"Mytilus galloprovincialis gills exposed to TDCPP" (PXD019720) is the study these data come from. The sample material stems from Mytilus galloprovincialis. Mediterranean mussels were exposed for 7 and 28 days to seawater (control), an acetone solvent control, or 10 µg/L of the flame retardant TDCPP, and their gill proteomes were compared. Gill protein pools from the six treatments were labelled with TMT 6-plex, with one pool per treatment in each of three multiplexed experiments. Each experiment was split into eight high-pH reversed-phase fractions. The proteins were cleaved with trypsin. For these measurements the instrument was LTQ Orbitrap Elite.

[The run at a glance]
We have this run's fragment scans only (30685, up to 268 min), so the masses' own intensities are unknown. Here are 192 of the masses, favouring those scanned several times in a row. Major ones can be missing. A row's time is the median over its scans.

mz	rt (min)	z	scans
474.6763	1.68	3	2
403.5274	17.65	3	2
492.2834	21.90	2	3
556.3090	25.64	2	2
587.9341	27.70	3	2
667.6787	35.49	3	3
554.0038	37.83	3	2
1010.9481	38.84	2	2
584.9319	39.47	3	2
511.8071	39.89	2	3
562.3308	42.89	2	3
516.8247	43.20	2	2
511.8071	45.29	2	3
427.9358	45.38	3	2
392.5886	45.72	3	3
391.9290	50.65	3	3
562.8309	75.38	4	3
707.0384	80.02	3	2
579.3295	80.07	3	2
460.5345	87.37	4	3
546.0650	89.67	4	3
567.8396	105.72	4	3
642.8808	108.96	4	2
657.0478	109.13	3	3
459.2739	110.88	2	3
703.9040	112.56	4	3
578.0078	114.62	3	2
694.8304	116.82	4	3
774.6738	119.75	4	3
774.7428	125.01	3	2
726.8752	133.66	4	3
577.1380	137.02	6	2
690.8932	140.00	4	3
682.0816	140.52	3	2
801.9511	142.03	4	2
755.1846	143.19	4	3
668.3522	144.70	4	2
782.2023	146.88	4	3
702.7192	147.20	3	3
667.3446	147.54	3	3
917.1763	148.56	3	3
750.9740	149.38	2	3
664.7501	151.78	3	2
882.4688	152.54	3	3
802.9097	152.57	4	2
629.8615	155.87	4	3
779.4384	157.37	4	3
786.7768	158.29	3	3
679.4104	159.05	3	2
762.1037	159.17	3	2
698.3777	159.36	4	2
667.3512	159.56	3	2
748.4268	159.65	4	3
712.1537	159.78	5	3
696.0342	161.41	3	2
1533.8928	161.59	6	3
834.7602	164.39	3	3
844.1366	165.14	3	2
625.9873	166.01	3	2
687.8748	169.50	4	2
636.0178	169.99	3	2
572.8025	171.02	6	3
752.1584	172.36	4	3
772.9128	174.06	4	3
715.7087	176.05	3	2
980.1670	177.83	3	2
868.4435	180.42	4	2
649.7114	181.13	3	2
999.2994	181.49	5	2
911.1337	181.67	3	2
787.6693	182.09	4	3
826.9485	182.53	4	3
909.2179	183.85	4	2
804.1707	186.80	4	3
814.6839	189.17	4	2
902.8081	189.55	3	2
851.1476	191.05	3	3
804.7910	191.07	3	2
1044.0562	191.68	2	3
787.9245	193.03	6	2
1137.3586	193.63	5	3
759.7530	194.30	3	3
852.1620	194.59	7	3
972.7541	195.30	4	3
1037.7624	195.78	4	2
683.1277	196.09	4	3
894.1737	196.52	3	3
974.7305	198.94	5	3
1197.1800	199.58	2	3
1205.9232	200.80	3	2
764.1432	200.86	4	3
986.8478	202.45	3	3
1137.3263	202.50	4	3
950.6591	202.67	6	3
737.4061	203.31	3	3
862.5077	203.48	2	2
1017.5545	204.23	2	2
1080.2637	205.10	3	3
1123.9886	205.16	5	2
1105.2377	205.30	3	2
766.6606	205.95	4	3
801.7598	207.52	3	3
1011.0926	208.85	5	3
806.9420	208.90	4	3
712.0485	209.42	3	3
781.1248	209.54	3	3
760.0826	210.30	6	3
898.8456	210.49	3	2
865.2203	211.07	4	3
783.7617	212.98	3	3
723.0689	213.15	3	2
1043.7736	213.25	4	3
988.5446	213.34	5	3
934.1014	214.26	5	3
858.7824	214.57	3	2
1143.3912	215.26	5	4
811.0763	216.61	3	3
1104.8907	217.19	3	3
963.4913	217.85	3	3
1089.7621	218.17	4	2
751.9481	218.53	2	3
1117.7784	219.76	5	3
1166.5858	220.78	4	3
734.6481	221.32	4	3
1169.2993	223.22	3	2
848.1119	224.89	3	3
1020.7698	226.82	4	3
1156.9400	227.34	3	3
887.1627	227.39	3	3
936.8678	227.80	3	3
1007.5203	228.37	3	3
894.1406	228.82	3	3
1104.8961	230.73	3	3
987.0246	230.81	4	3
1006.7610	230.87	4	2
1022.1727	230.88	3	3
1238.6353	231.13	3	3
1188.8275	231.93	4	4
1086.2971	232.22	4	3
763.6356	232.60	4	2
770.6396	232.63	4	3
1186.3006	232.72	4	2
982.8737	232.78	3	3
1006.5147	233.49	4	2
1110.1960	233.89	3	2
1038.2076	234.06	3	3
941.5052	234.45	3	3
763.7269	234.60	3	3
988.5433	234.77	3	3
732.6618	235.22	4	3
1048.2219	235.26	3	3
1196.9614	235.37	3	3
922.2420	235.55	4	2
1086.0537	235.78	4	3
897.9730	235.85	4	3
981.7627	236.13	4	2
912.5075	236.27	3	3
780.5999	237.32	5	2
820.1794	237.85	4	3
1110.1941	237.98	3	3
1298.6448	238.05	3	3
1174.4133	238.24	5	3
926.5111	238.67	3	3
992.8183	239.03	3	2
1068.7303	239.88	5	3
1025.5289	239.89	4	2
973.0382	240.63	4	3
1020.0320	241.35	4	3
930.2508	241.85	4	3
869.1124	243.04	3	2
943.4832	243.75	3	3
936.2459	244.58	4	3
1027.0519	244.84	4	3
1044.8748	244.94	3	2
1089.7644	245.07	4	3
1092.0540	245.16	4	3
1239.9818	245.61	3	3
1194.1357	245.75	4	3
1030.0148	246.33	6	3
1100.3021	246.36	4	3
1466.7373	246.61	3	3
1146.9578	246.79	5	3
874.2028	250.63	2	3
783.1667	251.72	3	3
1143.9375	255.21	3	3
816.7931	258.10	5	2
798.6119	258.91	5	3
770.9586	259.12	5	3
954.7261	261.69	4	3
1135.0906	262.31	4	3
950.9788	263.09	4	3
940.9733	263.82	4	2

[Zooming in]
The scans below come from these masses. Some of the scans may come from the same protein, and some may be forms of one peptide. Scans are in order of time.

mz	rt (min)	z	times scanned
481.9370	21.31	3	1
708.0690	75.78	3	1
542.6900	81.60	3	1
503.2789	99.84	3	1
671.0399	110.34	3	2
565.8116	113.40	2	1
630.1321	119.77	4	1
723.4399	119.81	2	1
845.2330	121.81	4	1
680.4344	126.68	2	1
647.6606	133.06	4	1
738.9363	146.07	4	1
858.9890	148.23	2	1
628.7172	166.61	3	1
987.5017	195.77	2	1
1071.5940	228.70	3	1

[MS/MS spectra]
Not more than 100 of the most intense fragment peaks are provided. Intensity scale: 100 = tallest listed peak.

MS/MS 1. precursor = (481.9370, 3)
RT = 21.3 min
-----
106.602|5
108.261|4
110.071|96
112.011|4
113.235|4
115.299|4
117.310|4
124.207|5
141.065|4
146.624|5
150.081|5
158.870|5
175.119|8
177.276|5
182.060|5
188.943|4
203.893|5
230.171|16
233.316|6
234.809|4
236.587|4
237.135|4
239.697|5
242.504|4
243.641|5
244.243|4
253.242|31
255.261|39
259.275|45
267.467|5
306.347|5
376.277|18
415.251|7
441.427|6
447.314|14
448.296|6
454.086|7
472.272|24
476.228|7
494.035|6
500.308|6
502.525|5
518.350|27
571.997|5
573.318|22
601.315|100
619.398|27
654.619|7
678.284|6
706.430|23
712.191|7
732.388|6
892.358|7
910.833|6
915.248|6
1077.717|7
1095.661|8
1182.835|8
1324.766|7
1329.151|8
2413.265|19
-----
Fragment matches: {"110.071": "imm. H", "230.171": "whole tag", "376.277": "y1", "415.251": "b2", "447.314": "y2", "472.272": "b3", "518.350": "y3", "573.318": "a4", "601.315": "b4", "619.398": "y4", "706.430": "y5"}
Candidate: (tmt)-NAGEHSTAAK(tmt), almost certain, 99%

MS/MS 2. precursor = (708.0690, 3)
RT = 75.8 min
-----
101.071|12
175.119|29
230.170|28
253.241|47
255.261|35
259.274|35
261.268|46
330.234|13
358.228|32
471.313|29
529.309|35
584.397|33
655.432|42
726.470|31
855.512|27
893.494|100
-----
Fragment matches: {"101.071": "imm. Q", "175.119": "y1", "230.170": "whole tag", "330.234": "a1", "358.228": "b1", "471.313": "b2", "529.309": "y5", "584.397": "b3", "655.432": "b4", "726.470": "b5", "855.512": "b6", "893.494": "y8-NH3"}
Candidate: (tmt)-QLLAAEQTQPQRPVSAR, almost certain, 99%

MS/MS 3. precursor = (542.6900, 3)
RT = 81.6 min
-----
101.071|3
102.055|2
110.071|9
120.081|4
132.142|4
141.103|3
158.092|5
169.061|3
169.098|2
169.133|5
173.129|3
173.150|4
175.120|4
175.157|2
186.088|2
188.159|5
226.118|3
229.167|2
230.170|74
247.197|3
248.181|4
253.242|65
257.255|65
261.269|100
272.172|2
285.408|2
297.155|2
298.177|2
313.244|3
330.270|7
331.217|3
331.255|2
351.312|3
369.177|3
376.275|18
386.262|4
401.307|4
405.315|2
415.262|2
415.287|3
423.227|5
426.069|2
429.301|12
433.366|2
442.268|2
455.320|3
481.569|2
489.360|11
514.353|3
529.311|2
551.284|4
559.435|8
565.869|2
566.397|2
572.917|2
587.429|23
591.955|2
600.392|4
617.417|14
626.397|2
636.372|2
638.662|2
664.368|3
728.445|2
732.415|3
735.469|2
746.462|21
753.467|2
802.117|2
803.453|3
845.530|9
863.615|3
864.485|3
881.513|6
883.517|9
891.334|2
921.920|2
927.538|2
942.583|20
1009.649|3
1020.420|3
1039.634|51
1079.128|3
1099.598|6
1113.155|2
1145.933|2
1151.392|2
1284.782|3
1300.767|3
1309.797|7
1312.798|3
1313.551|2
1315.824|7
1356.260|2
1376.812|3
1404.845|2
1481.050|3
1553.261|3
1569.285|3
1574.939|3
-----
Fragment matches: {"101.071": "imm. Q", "102.055": "imm. E", "230.170": "whole tag", "376.275": "y1", "423.227": "internal-PPVE", "489.360": "y2", "551.284": "internal-PPVEQ", "559.435": "a1", "587.429": "b1", "600.392": "y3-NH3", "617.417": "y3", "664.368": "internal-PPVEQL", "728.445": "y4-H2O", "746.462": "y4", "845.530": "y5", "942.583": "y6", "1009.649": "b5", "1039.634": "y7"}
Candidate: (tmt)-K(tmt)PPVEQLK(tmt), almost certain, 99%

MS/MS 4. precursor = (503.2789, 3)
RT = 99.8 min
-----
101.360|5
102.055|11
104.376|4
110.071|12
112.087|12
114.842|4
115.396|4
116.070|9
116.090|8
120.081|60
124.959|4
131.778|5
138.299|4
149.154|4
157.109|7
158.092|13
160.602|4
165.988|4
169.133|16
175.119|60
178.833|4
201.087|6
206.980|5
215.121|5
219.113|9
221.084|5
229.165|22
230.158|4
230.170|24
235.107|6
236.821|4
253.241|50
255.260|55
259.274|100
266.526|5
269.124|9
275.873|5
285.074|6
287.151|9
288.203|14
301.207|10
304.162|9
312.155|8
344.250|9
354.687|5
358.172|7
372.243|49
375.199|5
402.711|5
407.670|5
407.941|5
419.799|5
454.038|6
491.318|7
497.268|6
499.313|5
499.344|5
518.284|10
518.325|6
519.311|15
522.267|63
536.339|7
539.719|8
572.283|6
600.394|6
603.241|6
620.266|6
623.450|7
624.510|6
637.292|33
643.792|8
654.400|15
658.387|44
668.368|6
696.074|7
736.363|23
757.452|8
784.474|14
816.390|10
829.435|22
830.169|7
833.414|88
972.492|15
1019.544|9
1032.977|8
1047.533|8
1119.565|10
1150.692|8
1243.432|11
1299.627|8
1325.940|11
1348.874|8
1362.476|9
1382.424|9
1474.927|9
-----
Fragment matches: {"102.055": "imm. E", "112.087": "imm. R-NH3", "120.081": "imm. F", "157.109": "y1-H2O", "158.092": "y1-NH3", "175.119": "y1", "201.087": "internal-AE", "219.113": "internal-AF", "230.170": "whole tag", "301.207": "b1", "304.162": "y2", "312.155": "internal-PVD", "344.250": "a2", "358.172": "y3-NH3", "372.243": "b2", "375.199": "y3", "491.318": "a3", "519.311": "b3", "522.267": "y4", "620.266": "y5-NH3", "637.292": "y5", "658.387": "b4-NH3", "736.363": "y6", "816.390": "y7-NH3", "833.414": "y7", "972.492": "y8-NH3", "1119.565": "y9-NH3"}
Candidate: (tmt)-AAFRPVDFAER, almost certain, 99%

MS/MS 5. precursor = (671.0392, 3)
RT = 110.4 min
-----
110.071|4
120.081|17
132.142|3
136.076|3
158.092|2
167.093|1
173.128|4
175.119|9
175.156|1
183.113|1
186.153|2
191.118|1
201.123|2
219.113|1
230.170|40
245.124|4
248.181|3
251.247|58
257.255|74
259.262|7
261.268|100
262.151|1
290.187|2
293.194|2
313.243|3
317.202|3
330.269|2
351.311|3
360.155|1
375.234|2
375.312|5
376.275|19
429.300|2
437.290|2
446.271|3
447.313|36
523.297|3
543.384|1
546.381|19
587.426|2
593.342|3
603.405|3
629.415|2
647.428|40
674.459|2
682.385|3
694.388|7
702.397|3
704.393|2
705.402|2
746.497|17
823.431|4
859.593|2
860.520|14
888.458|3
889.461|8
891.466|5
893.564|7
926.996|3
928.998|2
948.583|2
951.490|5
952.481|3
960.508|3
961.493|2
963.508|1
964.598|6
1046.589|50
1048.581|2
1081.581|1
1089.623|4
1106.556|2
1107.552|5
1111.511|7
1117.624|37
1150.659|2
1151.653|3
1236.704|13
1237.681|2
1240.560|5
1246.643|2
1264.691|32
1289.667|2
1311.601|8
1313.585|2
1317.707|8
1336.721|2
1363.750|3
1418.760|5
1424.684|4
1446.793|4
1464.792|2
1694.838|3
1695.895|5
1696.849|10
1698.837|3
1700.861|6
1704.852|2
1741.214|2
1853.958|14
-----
Fragment matches: {"120.081": "imm. F", "158.092": "y1-NH3", "175.119": "y1", "230.170": "whole tag", "245.124": "y2-NH3", "262.151": "y2", "375.234": "y3", "446.271": "y4", "587.426": "b1", "593.342": "y5", "694.388": "y6", "823.431": "y7", "951.490": "y9", "1111.511": "y10", "1240.560": "y11", "1311.601": "y12", "1418.760": "b9", "1424.684": "y13"}
Candidate: (tmt)-K(tmt)LAEC(cam)GAETFALSR, almost certain, 99%

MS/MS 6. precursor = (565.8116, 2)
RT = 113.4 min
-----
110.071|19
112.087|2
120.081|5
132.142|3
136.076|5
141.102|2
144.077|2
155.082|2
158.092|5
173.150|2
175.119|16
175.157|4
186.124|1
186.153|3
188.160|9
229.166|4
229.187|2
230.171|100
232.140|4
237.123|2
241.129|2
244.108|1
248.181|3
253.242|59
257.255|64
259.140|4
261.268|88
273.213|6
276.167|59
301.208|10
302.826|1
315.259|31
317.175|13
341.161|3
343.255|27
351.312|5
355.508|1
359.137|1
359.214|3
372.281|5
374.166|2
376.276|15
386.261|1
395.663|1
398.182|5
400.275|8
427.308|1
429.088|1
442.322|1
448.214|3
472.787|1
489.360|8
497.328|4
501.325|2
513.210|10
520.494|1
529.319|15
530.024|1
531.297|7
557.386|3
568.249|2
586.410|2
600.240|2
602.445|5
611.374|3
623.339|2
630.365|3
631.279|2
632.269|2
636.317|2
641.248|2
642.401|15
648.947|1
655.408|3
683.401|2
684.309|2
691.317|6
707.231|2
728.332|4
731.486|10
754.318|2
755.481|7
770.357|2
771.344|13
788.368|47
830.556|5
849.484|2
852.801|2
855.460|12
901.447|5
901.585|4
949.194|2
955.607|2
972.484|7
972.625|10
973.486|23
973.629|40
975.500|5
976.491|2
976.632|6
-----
Fragment matches: {"112.087": "imm. R-NH3", "158.092": "y1-NH3", "175.119": "y1", "230.171": "whole tag", "259.140": "y2-NH3", "276.167": "y2", "315.259": "a1", "341.161": "internal-PGW", "343.255": "b1", "359.137": "internal-WGD", "374.166": "y3-NH3", "398.182": "internal-PGWG", "448.214": "y4", "497.328": "b3", "513.210": "internal-PGWGD", "655.408": "a4", "683.401": "b4", "691.317": "y6", "770.357": "y7-H2O", "771.344": "y7-NH3", "788.368": "y7", "855.460": "b6"}
Candidate: (tmt)-IPGWGDTR, almost certain, 98%

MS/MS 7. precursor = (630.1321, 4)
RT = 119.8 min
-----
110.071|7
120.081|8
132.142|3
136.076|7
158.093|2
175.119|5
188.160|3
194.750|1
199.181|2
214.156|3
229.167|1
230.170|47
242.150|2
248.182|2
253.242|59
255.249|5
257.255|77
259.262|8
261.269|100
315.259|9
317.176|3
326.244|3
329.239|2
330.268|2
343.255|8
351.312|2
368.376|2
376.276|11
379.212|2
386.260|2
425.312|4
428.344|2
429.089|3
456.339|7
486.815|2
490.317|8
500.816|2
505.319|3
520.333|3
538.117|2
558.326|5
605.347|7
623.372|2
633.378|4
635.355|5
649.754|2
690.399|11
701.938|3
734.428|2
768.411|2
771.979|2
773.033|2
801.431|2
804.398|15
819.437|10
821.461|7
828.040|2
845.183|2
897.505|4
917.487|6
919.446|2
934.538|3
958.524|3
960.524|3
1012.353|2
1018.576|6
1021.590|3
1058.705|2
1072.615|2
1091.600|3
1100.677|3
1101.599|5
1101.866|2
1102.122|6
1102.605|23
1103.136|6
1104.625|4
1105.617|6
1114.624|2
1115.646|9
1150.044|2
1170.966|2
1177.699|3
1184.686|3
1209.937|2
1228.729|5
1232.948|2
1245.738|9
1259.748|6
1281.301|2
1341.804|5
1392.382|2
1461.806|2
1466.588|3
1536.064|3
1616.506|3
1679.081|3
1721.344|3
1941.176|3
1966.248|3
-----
Fragment matches: {"230.170": "whole tag", "376.276": "y1", "500.816": "b5^2+", "505.319": "y2", "558.326": "b6^2+", "633.378": "y3", "690.399": "y4", "701.938": "y8^2+", "801.431": "y5-H2O", "819.437": "y5", "1115.646": "b6", "1228.729": "b7", "1341.804": "b8"}
Candidate: (tmt)-GK(tmt)NLEDLIK(tmt)EGQEK(tmt), highly likely, 90%

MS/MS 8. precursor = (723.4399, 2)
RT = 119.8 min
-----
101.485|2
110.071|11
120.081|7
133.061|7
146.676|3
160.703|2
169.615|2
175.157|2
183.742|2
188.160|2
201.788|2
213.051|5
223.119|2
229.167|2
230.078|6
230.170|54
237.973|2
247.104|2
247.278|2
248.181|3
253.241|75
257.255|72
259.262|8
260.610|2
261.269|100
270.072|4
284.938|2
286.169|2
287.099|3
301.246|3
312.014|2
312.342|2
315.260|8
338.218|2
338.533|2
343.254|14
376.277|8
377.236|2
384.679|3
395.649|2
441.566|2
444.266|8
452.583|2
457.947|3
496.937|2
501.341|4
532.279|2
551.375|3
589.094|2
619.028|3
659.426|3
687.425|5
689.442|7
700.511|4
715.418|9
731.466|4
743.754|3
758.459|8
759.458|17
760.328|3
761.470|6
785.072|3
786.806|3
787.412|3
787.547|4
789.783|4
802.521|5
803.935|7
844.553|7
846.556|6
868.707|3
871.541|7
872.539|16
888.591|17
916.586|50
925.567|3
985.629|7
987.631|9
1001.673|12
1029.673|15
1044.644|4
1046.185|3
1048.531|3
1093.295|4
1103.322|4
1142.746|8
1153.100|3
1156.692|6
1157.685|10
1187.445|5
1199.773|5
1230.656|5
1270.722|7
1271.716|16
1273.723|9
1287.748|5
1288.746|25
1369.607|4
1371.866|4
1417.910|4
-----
Fragment matches: {"133.061": "y1", "230.078": "y2-NH3", "230.170": "whole tag", "247.104": "y2", "287.099": "y3-NH3", "315.260": "a1", "343.254": "b1", "700.511": "b2", "787.547": "b3", "888.591": "a4", "916.586": "b4", "1001.673": "a5", "1029.673": "b5", "1142.746": "b6", "1199.773": "b7"}
Candidate: (tmt)-LK(tmt)SELLGNN, highly likely, 90%

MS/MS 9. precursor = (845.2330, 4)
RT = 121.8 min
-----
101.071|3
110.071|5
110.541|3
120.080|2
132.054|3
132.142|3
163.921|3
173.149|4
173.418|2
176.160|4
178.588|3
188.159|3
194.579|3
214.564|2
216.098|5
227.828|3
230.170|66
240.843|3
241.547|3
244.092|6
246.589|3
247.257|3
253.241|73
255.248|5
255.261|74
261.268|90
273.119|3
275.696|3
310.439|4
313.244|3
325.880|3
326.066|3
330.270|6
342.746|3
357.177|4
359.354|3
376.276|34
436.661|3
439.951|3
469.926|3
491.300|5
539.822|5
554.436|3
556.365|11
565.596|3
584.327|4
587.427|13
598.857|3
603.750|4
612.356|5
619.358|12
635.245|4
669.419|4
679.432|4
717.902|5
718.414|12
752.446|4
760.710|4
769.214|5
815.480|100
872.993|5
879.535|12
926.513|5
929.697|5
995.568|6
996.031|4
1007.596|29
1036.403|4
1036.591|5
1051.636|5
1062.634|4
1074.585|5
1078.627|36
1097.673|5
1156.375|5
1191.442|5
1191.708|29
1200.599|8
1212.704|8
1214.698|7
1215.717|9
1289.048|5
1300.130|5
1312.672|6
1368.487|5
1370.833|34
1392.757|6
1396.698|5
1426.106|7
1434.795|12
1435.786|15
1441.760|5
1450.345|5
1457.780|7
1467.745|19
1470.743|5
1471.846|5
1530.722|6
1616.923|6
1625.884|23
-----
Fragment matches: {"101.071": "imm. Q", "230.170": "whole tag", "273.119": "internal-SQG", "357.177": "internal-IQD", "376.276": "y1", "491.300": "y2", "539.822": "b5^2+", "556.365": "internal-PTK(tmt)", "587.427": "b1", "619.358": "y3", "717.902": "b8^2+", "815.480": "y5", "872.993": "b11-H2O^2+", "879.535": "b3", "996.031": "b14-NH3^2+", "1007.596": "b4", "1078.627": "b5", "1191.708": "b6", "1370.833": "y8", "1434.795": "b8", "1435.786": "b20-NH3^2+", "1616.923": "b10-H2O"}
Candidate: (tmt)-K(tmt)YEQAIQDLSQGSTPTK(tmt)PVQDK(tmt), almost certain, 99%

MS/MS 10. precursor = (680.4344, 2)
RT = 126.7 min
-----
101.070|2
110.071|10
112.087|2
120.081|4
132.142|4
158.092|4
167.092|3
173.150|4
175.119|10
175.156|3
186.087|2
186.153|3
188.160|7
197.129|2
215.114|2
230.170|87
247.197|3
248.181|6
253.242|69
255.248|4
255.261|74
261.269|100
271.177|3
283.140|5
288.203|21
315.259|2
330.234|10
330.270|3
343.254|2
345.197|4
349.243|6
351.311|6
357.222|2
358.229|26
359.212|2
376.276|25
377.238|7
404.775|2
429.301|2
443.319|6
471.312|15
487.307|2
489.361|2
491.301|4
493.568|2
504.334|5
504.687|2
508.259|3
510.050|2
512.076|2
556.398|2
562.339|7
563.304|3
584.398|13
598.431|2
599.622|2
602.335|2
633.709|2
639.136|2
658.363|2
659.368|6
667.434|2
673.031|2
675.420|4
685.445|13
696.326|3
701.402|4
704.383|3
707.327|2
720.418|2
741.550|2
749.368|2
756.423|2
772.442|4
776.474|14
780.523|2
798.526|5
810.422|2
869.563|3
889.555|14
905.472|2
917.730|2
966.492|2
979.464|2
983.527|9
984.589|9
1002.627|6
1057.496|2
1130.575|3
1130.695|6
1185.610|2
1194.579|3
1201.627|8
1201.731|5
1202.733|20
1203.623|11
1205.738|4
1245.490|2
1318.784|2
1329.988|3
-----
Fragment matches: {"101.070": "imm. Q", "230.170": "whole tag", "330.234": "a1", "358.229": "b1", "376.276": "y1", "443.319": "a2", "471.312": "b2", "491.301": "y2", "556.398": "a3", "562.339": "y3", "584.398": "b3", "667.434": "b4-H2O", "675.420": "y4", "685.445": "b4", "776.474": "y5", "780.523": "b5-H2O", "798.526": "b5", "869.563": "b6", "889.555": "y6", "984.589": "b7", "1002.627": "y7"}
Candidate: (tmt)-QILTLADK(tmt), almost certain, 99%

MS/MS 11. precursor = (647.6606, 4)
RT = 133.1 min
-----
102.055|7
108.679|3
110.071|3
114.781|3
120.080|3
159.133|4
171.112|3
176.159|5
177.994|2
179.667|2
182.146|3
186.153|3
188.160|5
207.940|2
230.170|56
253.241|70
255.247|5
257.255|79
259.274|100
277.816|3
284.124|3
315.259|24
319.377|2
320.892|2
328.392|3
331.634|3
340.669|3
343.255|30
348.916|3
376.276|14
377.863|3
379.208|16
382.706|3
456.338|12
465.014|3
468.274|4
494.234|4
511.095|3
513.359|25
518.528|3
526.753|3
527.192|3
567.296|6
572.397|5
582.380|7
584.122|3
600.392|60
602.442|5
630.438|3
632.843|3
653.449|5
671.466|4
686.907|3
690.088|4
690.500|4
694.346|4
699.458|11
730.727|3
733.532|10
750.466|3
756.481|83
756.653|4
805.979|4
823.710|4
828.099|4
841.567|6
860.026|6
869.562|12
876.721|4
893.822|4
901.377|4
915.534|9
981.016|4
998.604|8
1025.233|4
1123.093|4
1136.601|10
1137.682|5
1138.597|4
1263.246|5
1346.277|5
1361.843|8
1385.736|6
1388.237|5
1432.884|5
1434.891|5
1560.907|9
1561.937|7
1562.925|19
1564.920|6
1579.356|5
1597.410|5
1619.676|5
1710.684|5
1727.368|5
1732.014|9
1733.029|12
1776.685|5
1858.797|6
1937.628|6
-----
Fragment matches: {"102.055": "imm. E", "230.170": "whole tag", "315.259": "a1", "343.255": "b1", "376.276": "y1", "456.338": "b2", "513.359": "b3", "572.397": "a4", "582.380": "b4-H2O", "600.392": "b4", "602.442": "y4^2+", "671.466": "a5", "699.458": "b5", "733.532": "y2", "756.481": "b6", "841.567": "a7", "860.026": "y9^2+", "869.562": "b7", "998.604": "b8"}
Candidate: (tmt)-IIGSVGIEAEADK(tmt)IK(tmt)K(tmt), almost certain, 99%

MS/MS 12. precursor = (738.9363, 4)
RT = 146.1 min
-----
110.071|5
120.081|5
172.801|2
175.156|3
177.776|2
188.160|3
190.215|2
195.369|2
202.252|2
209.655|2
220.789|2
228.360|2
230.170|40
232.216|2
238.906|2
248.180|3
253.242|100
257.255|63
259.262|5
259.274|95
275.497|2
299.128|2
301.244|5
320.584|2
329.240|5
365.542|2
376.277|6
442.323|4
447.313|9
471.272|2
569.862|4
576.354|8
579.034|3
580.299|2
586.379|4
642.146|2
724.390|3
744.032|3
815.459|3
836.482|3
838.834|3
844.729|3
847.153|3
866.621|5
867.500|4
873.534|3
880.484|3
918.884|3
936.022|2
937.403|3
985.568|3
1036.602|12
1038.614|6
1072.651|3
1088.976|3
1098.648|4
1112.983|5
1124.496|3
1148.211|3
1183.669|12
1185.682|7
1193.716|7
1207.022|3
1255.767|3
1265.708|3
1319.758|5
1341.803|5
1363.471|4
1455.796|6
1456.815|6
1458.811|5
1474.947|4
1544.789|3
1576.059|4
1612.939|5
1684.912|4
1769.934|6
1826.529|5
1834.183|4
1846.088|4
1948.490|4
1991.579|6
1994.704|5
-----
Fragment matches: {"120.081": "imm. F", "230.170": "whole tag", "301.244": "a1", "329.240": "b1", "376.277": "y1", "442.323": "b2", "447.313": "y2", "576.354": "y3", "1098.648": "b13-H2O^2+", "1193.716": "y6", "1255.767": "b7", "1612.939": "b10"}
Candidate: (tmt)-VLK(tmt)DNNLIEDFPK(tmt)YEAK(tmt), highly likely, 90%

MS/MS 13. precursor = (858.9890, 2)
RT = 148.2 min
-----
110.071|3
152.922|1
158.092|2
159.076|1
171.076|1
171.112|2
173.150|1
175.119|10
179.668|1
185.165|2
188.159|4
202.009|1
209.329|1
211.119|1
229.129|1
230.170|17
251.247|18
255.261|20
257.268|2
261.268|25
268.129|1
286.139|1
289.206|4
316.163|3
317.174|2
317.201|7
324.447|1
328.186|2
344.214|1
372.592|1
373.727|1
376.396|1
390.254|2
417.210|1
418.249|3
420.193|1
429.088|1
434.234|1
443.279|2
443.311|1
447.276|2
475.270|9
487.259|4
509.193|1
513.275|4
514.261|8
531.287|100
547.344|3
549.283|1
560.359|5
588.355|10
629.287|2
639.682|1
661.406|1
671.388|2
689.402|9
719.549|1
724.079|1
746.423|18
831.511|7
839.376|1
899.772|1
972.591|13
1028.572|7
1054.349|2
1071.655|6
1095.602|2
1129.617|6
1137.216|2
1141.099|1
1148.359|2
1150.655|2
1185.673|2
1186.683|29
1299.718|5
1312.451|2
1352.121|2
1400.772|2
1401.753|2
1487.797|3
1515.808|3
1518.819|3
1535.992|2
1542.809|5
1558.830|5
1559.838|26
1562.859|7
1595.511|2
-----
Fragment matches: {"158.092": "y1-NH3", "159.076": "internal-TG", "171.112": "internal-GL", "175.119": "y1", "229.129": "y2-NH3", "230.170": "whole tag", "268.129": "internal-PTS-H2O", "286.139": "internal-PTS", "289.206": "a1", "316.163": "y3-NH3", "317.201": "b1", "328.186": "internal-LVD", "390.254": "a2", "417.210": "y4-NH3", "418.249": "b2", "434.234": "y4", "447.276": "a3", "475.270": "b3", "513.275": "y5-H2O", "514.261": "y5-NH3", "531.287": "y5", "560.359": "a4", "588.355": "b4", "629.287": "y6-NH3", "661.406": "a5", "671.388": "b5-H2O", "689.402": "b5", "746.423": "b6", "972.591": "b8", "1028.572": "y10", "1071.655": "b9", "1129.617": "y11", "1186.683": "b10", "1299.718": "y13", "1400.772": "y14"}
Candidate: (tmt)-STGLTGLLVDPTSAR, almost certain, 99%

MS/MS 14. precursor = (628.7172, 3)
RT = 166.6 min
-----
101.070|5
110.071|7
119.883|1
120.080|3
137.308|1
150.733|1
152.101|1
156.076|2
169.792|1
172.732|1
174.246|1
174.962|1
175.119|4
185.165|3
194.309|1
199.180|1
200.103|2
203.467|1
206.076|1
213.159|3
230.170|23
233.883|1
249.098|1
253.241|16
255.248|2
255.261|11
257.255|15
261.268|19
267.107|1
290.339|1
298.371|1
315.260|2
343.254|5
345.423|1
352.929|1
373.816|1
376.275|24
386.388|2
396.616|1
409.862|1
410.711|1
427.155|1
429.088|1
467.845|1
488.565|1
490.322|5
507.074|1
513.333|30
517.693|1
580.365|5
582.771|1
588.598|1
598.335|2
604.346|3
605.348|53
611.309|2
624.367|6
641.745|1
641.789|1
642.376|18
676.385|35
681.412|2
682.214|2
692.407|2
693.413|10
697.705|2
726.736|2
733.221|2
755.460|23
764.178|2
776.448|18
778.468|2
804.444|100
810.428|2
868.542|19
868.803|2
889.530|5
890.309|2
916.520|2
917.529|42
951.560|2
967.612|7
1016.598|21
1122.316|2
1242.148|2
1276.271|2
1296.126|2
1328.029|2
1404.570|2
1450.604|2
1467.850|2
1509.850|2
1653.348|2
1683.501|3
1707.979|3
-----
Fragment matches: {"101.070": "imm. Q", "110.071": "imm. H", "120.080": "imm. F", "185.165": "internal-IV-CO", "200.103": "internal-AQ", "213.159": "internal-IV", "230.170": "whole tag", "249.098": "internal-EH-H2O", "267.107": "internal-EH", "315.260": "a1", "343.254": "b1", "376.275": "y1", "490.322": "b2", "513.333": "y2", "605.348": "b3", "624.367": "y3-H2O", "642.376": "y3", "676.385": "b4", "755.460": "y4", "776.448": "a5", "804.444": "b5", "868.542": "y5", "889.530": "a6", "917.529": "b6", "967.612": "y6", "1016.598": "b7"}
Candidate: (tmt)-LFDAQIVILEHK(tmt), almost certain, 99%

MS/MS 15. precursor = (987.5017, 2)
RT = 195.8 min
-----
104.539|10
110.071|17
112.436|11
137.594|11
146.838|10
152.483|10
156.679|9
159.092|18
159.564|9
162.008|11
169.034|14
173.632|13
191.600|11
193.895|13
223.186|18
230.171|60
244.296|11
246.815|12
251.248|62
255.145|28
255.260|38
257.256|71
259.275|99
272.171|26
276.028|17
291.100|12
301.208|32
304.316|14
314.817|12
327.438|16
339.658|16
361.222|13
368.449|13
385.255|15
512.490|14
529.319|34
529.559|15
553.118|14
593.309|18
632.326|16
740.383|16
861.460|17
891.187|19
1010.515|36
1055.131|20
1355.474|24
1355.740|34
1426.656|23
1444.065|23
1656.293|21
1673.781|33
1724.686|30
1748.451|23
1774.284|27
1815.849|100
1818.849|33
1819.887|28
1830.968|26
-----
Fragment matches: {"159.092": "imm. W", "230.171": "whole tag", "255.145": "y2-NH3", "272.171": "y2", "301.208": "b1", "385.255": "y3", "593.309": "b3", "740.383": "b4", "1010.515": "b7", "1673.781": "y13"}
Candidate: (tmt)-AYEFVGNWETYLPR, almost certain, 99%

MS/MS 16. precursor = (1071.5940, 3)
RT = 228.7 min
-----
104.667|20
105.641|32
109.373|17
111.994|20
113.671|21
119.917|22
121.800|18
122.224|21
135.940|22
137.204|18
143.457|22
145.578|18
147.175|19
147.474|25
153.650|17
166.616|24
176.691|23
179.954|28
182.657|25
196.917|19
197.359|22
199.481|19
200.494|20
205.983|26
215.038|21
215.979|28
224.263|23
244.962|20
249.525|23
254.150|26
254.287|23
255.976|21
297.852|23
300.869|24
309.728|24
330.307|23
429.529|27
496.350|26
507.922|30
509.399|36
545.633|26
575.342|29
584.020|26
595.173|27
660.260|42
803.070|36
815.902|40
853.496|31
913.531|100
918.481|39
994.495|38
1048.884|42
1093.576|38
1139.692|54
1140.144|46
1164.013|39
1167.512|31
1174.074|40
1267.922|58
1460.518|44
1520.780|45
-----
Fragment matches: {"913.531": "b7", "994.495": "y6", "1093.576": "y7", "1139.692": "b9"}
Candidate: (tmt)-ASLQIGNILPVGVMPEGTIVC(cam)SLEEK(tmt), about even, 60%; alternatively something unlisted, about even, 40%

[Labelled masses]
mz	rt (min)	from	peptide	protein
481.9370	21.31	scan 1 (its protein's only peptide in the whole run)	(tmt)-NAGEHSTAAK(tmt)	DED domain-containing protein (A0A8B6HHA3) (rests on one peptide)
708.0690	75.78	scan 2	(tmt)-QLLAAEQTQPQRPVSAR	Cilia- and flagella-associated protein 36 (A0A8B6C0Q6)
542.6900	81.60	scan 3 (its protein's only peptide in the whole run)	(tmt)-K(tmt)PPVEQLK(tmt)	Uncharacterized protein (A0A8B6HRQ7) (rests on one peptide)
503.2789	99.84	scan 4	(tmt)-AAFRPVDFAER	Large ribosomal subunit protein uL2 (A0A8B6C5C7)
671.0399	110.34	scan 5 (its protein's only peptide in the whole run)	(tmt)-K(tmt)LAEC(cam)GAETFALSR	L-xylulose reductase (A0A8B6DNJ5) (rests on one peptide)
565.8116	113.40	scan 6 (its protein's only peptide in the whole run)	(tmt)-IPGWGDTR	Lysophospholipase III (A0A8B6G877) (rests on one peptide)
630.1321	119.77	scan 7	(tmt)-GK(tmt)NLEDLIK(tmt)EGQEK(tmt)	Large ribosomal subunit protein P2 (B6ZCB1)
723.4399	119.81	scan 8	(tmt)-LK(tmt)SELLGNN	Cilia- and flagella-associated protein 36 (A0A8B6C0Q6)
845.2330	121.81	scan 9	(tmt)-K(tmt)YEQAIQDLSQGSTPTK(tmt)PVQDK(tmt)	Cilia- and flagella-associated protein 36 (A0A8B6C0Q6)
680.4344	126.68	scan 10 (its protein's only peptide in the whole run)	(tmt)-QILTLADK(tmt)	CDK5 regulatory subunit-associated protein 3 (A0A8B6FUI6) (rests on one peptide)
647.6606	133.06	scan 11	(tmt)-IIGSVGIEAEADK(tmt)IK(tmt)K(tmt)	Large ribosomal subunit protein P2 (B6ZCB1)
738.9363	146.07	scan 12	(tmt)-VLK(tmt)DNNLIEDFPK(tmt)YEAK(tmt)	Uncharacterized protein (A0A8B6H8Q8)
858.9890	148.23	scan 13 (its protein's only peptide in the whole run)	(tmt)-STGLTGLLVDPTSAR	NADH dehydrogenase (Ubiquinone) 1 alpha subcomplex subunit 5 (A0A8B6FVU5) (rests on one peptide)
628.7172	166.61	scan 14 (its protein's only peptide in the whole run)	(tmt)-LFDAQIVILEHK(tmt)	Peptide chain release factor subunit 3 (A0A8B6GPZ6) (rests on one peptide)
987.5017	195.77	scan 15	(tmt)-AYEFVGNWETYLPR	Sulfotransferase domain-containing protein (A0A8B6GB56)
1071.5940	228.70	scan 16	(tmt)-ASLQIGNILPVGVMPEGTIVC(cam)SLEEK(tmt) (uncertain)	Large ribosomal subunit protein uL2 (A0A8B6C5C7), if the peptide is right

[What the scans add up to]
- Scans 2, 8 and 9: 3 peptides of Cilia- and flagella-associated protein 36 (MGAL_10B016340, A0A8B6C0Q6). These scans cover residues 203-224, 346-362 and 394-402 of its 402 residues.
- Scans 7 and 11: 2 peptides of Large ribosomal subunit protein P2 (p2, B6ZCB1). These scans cover residues 26-41 and 48-61 of its 112 residues.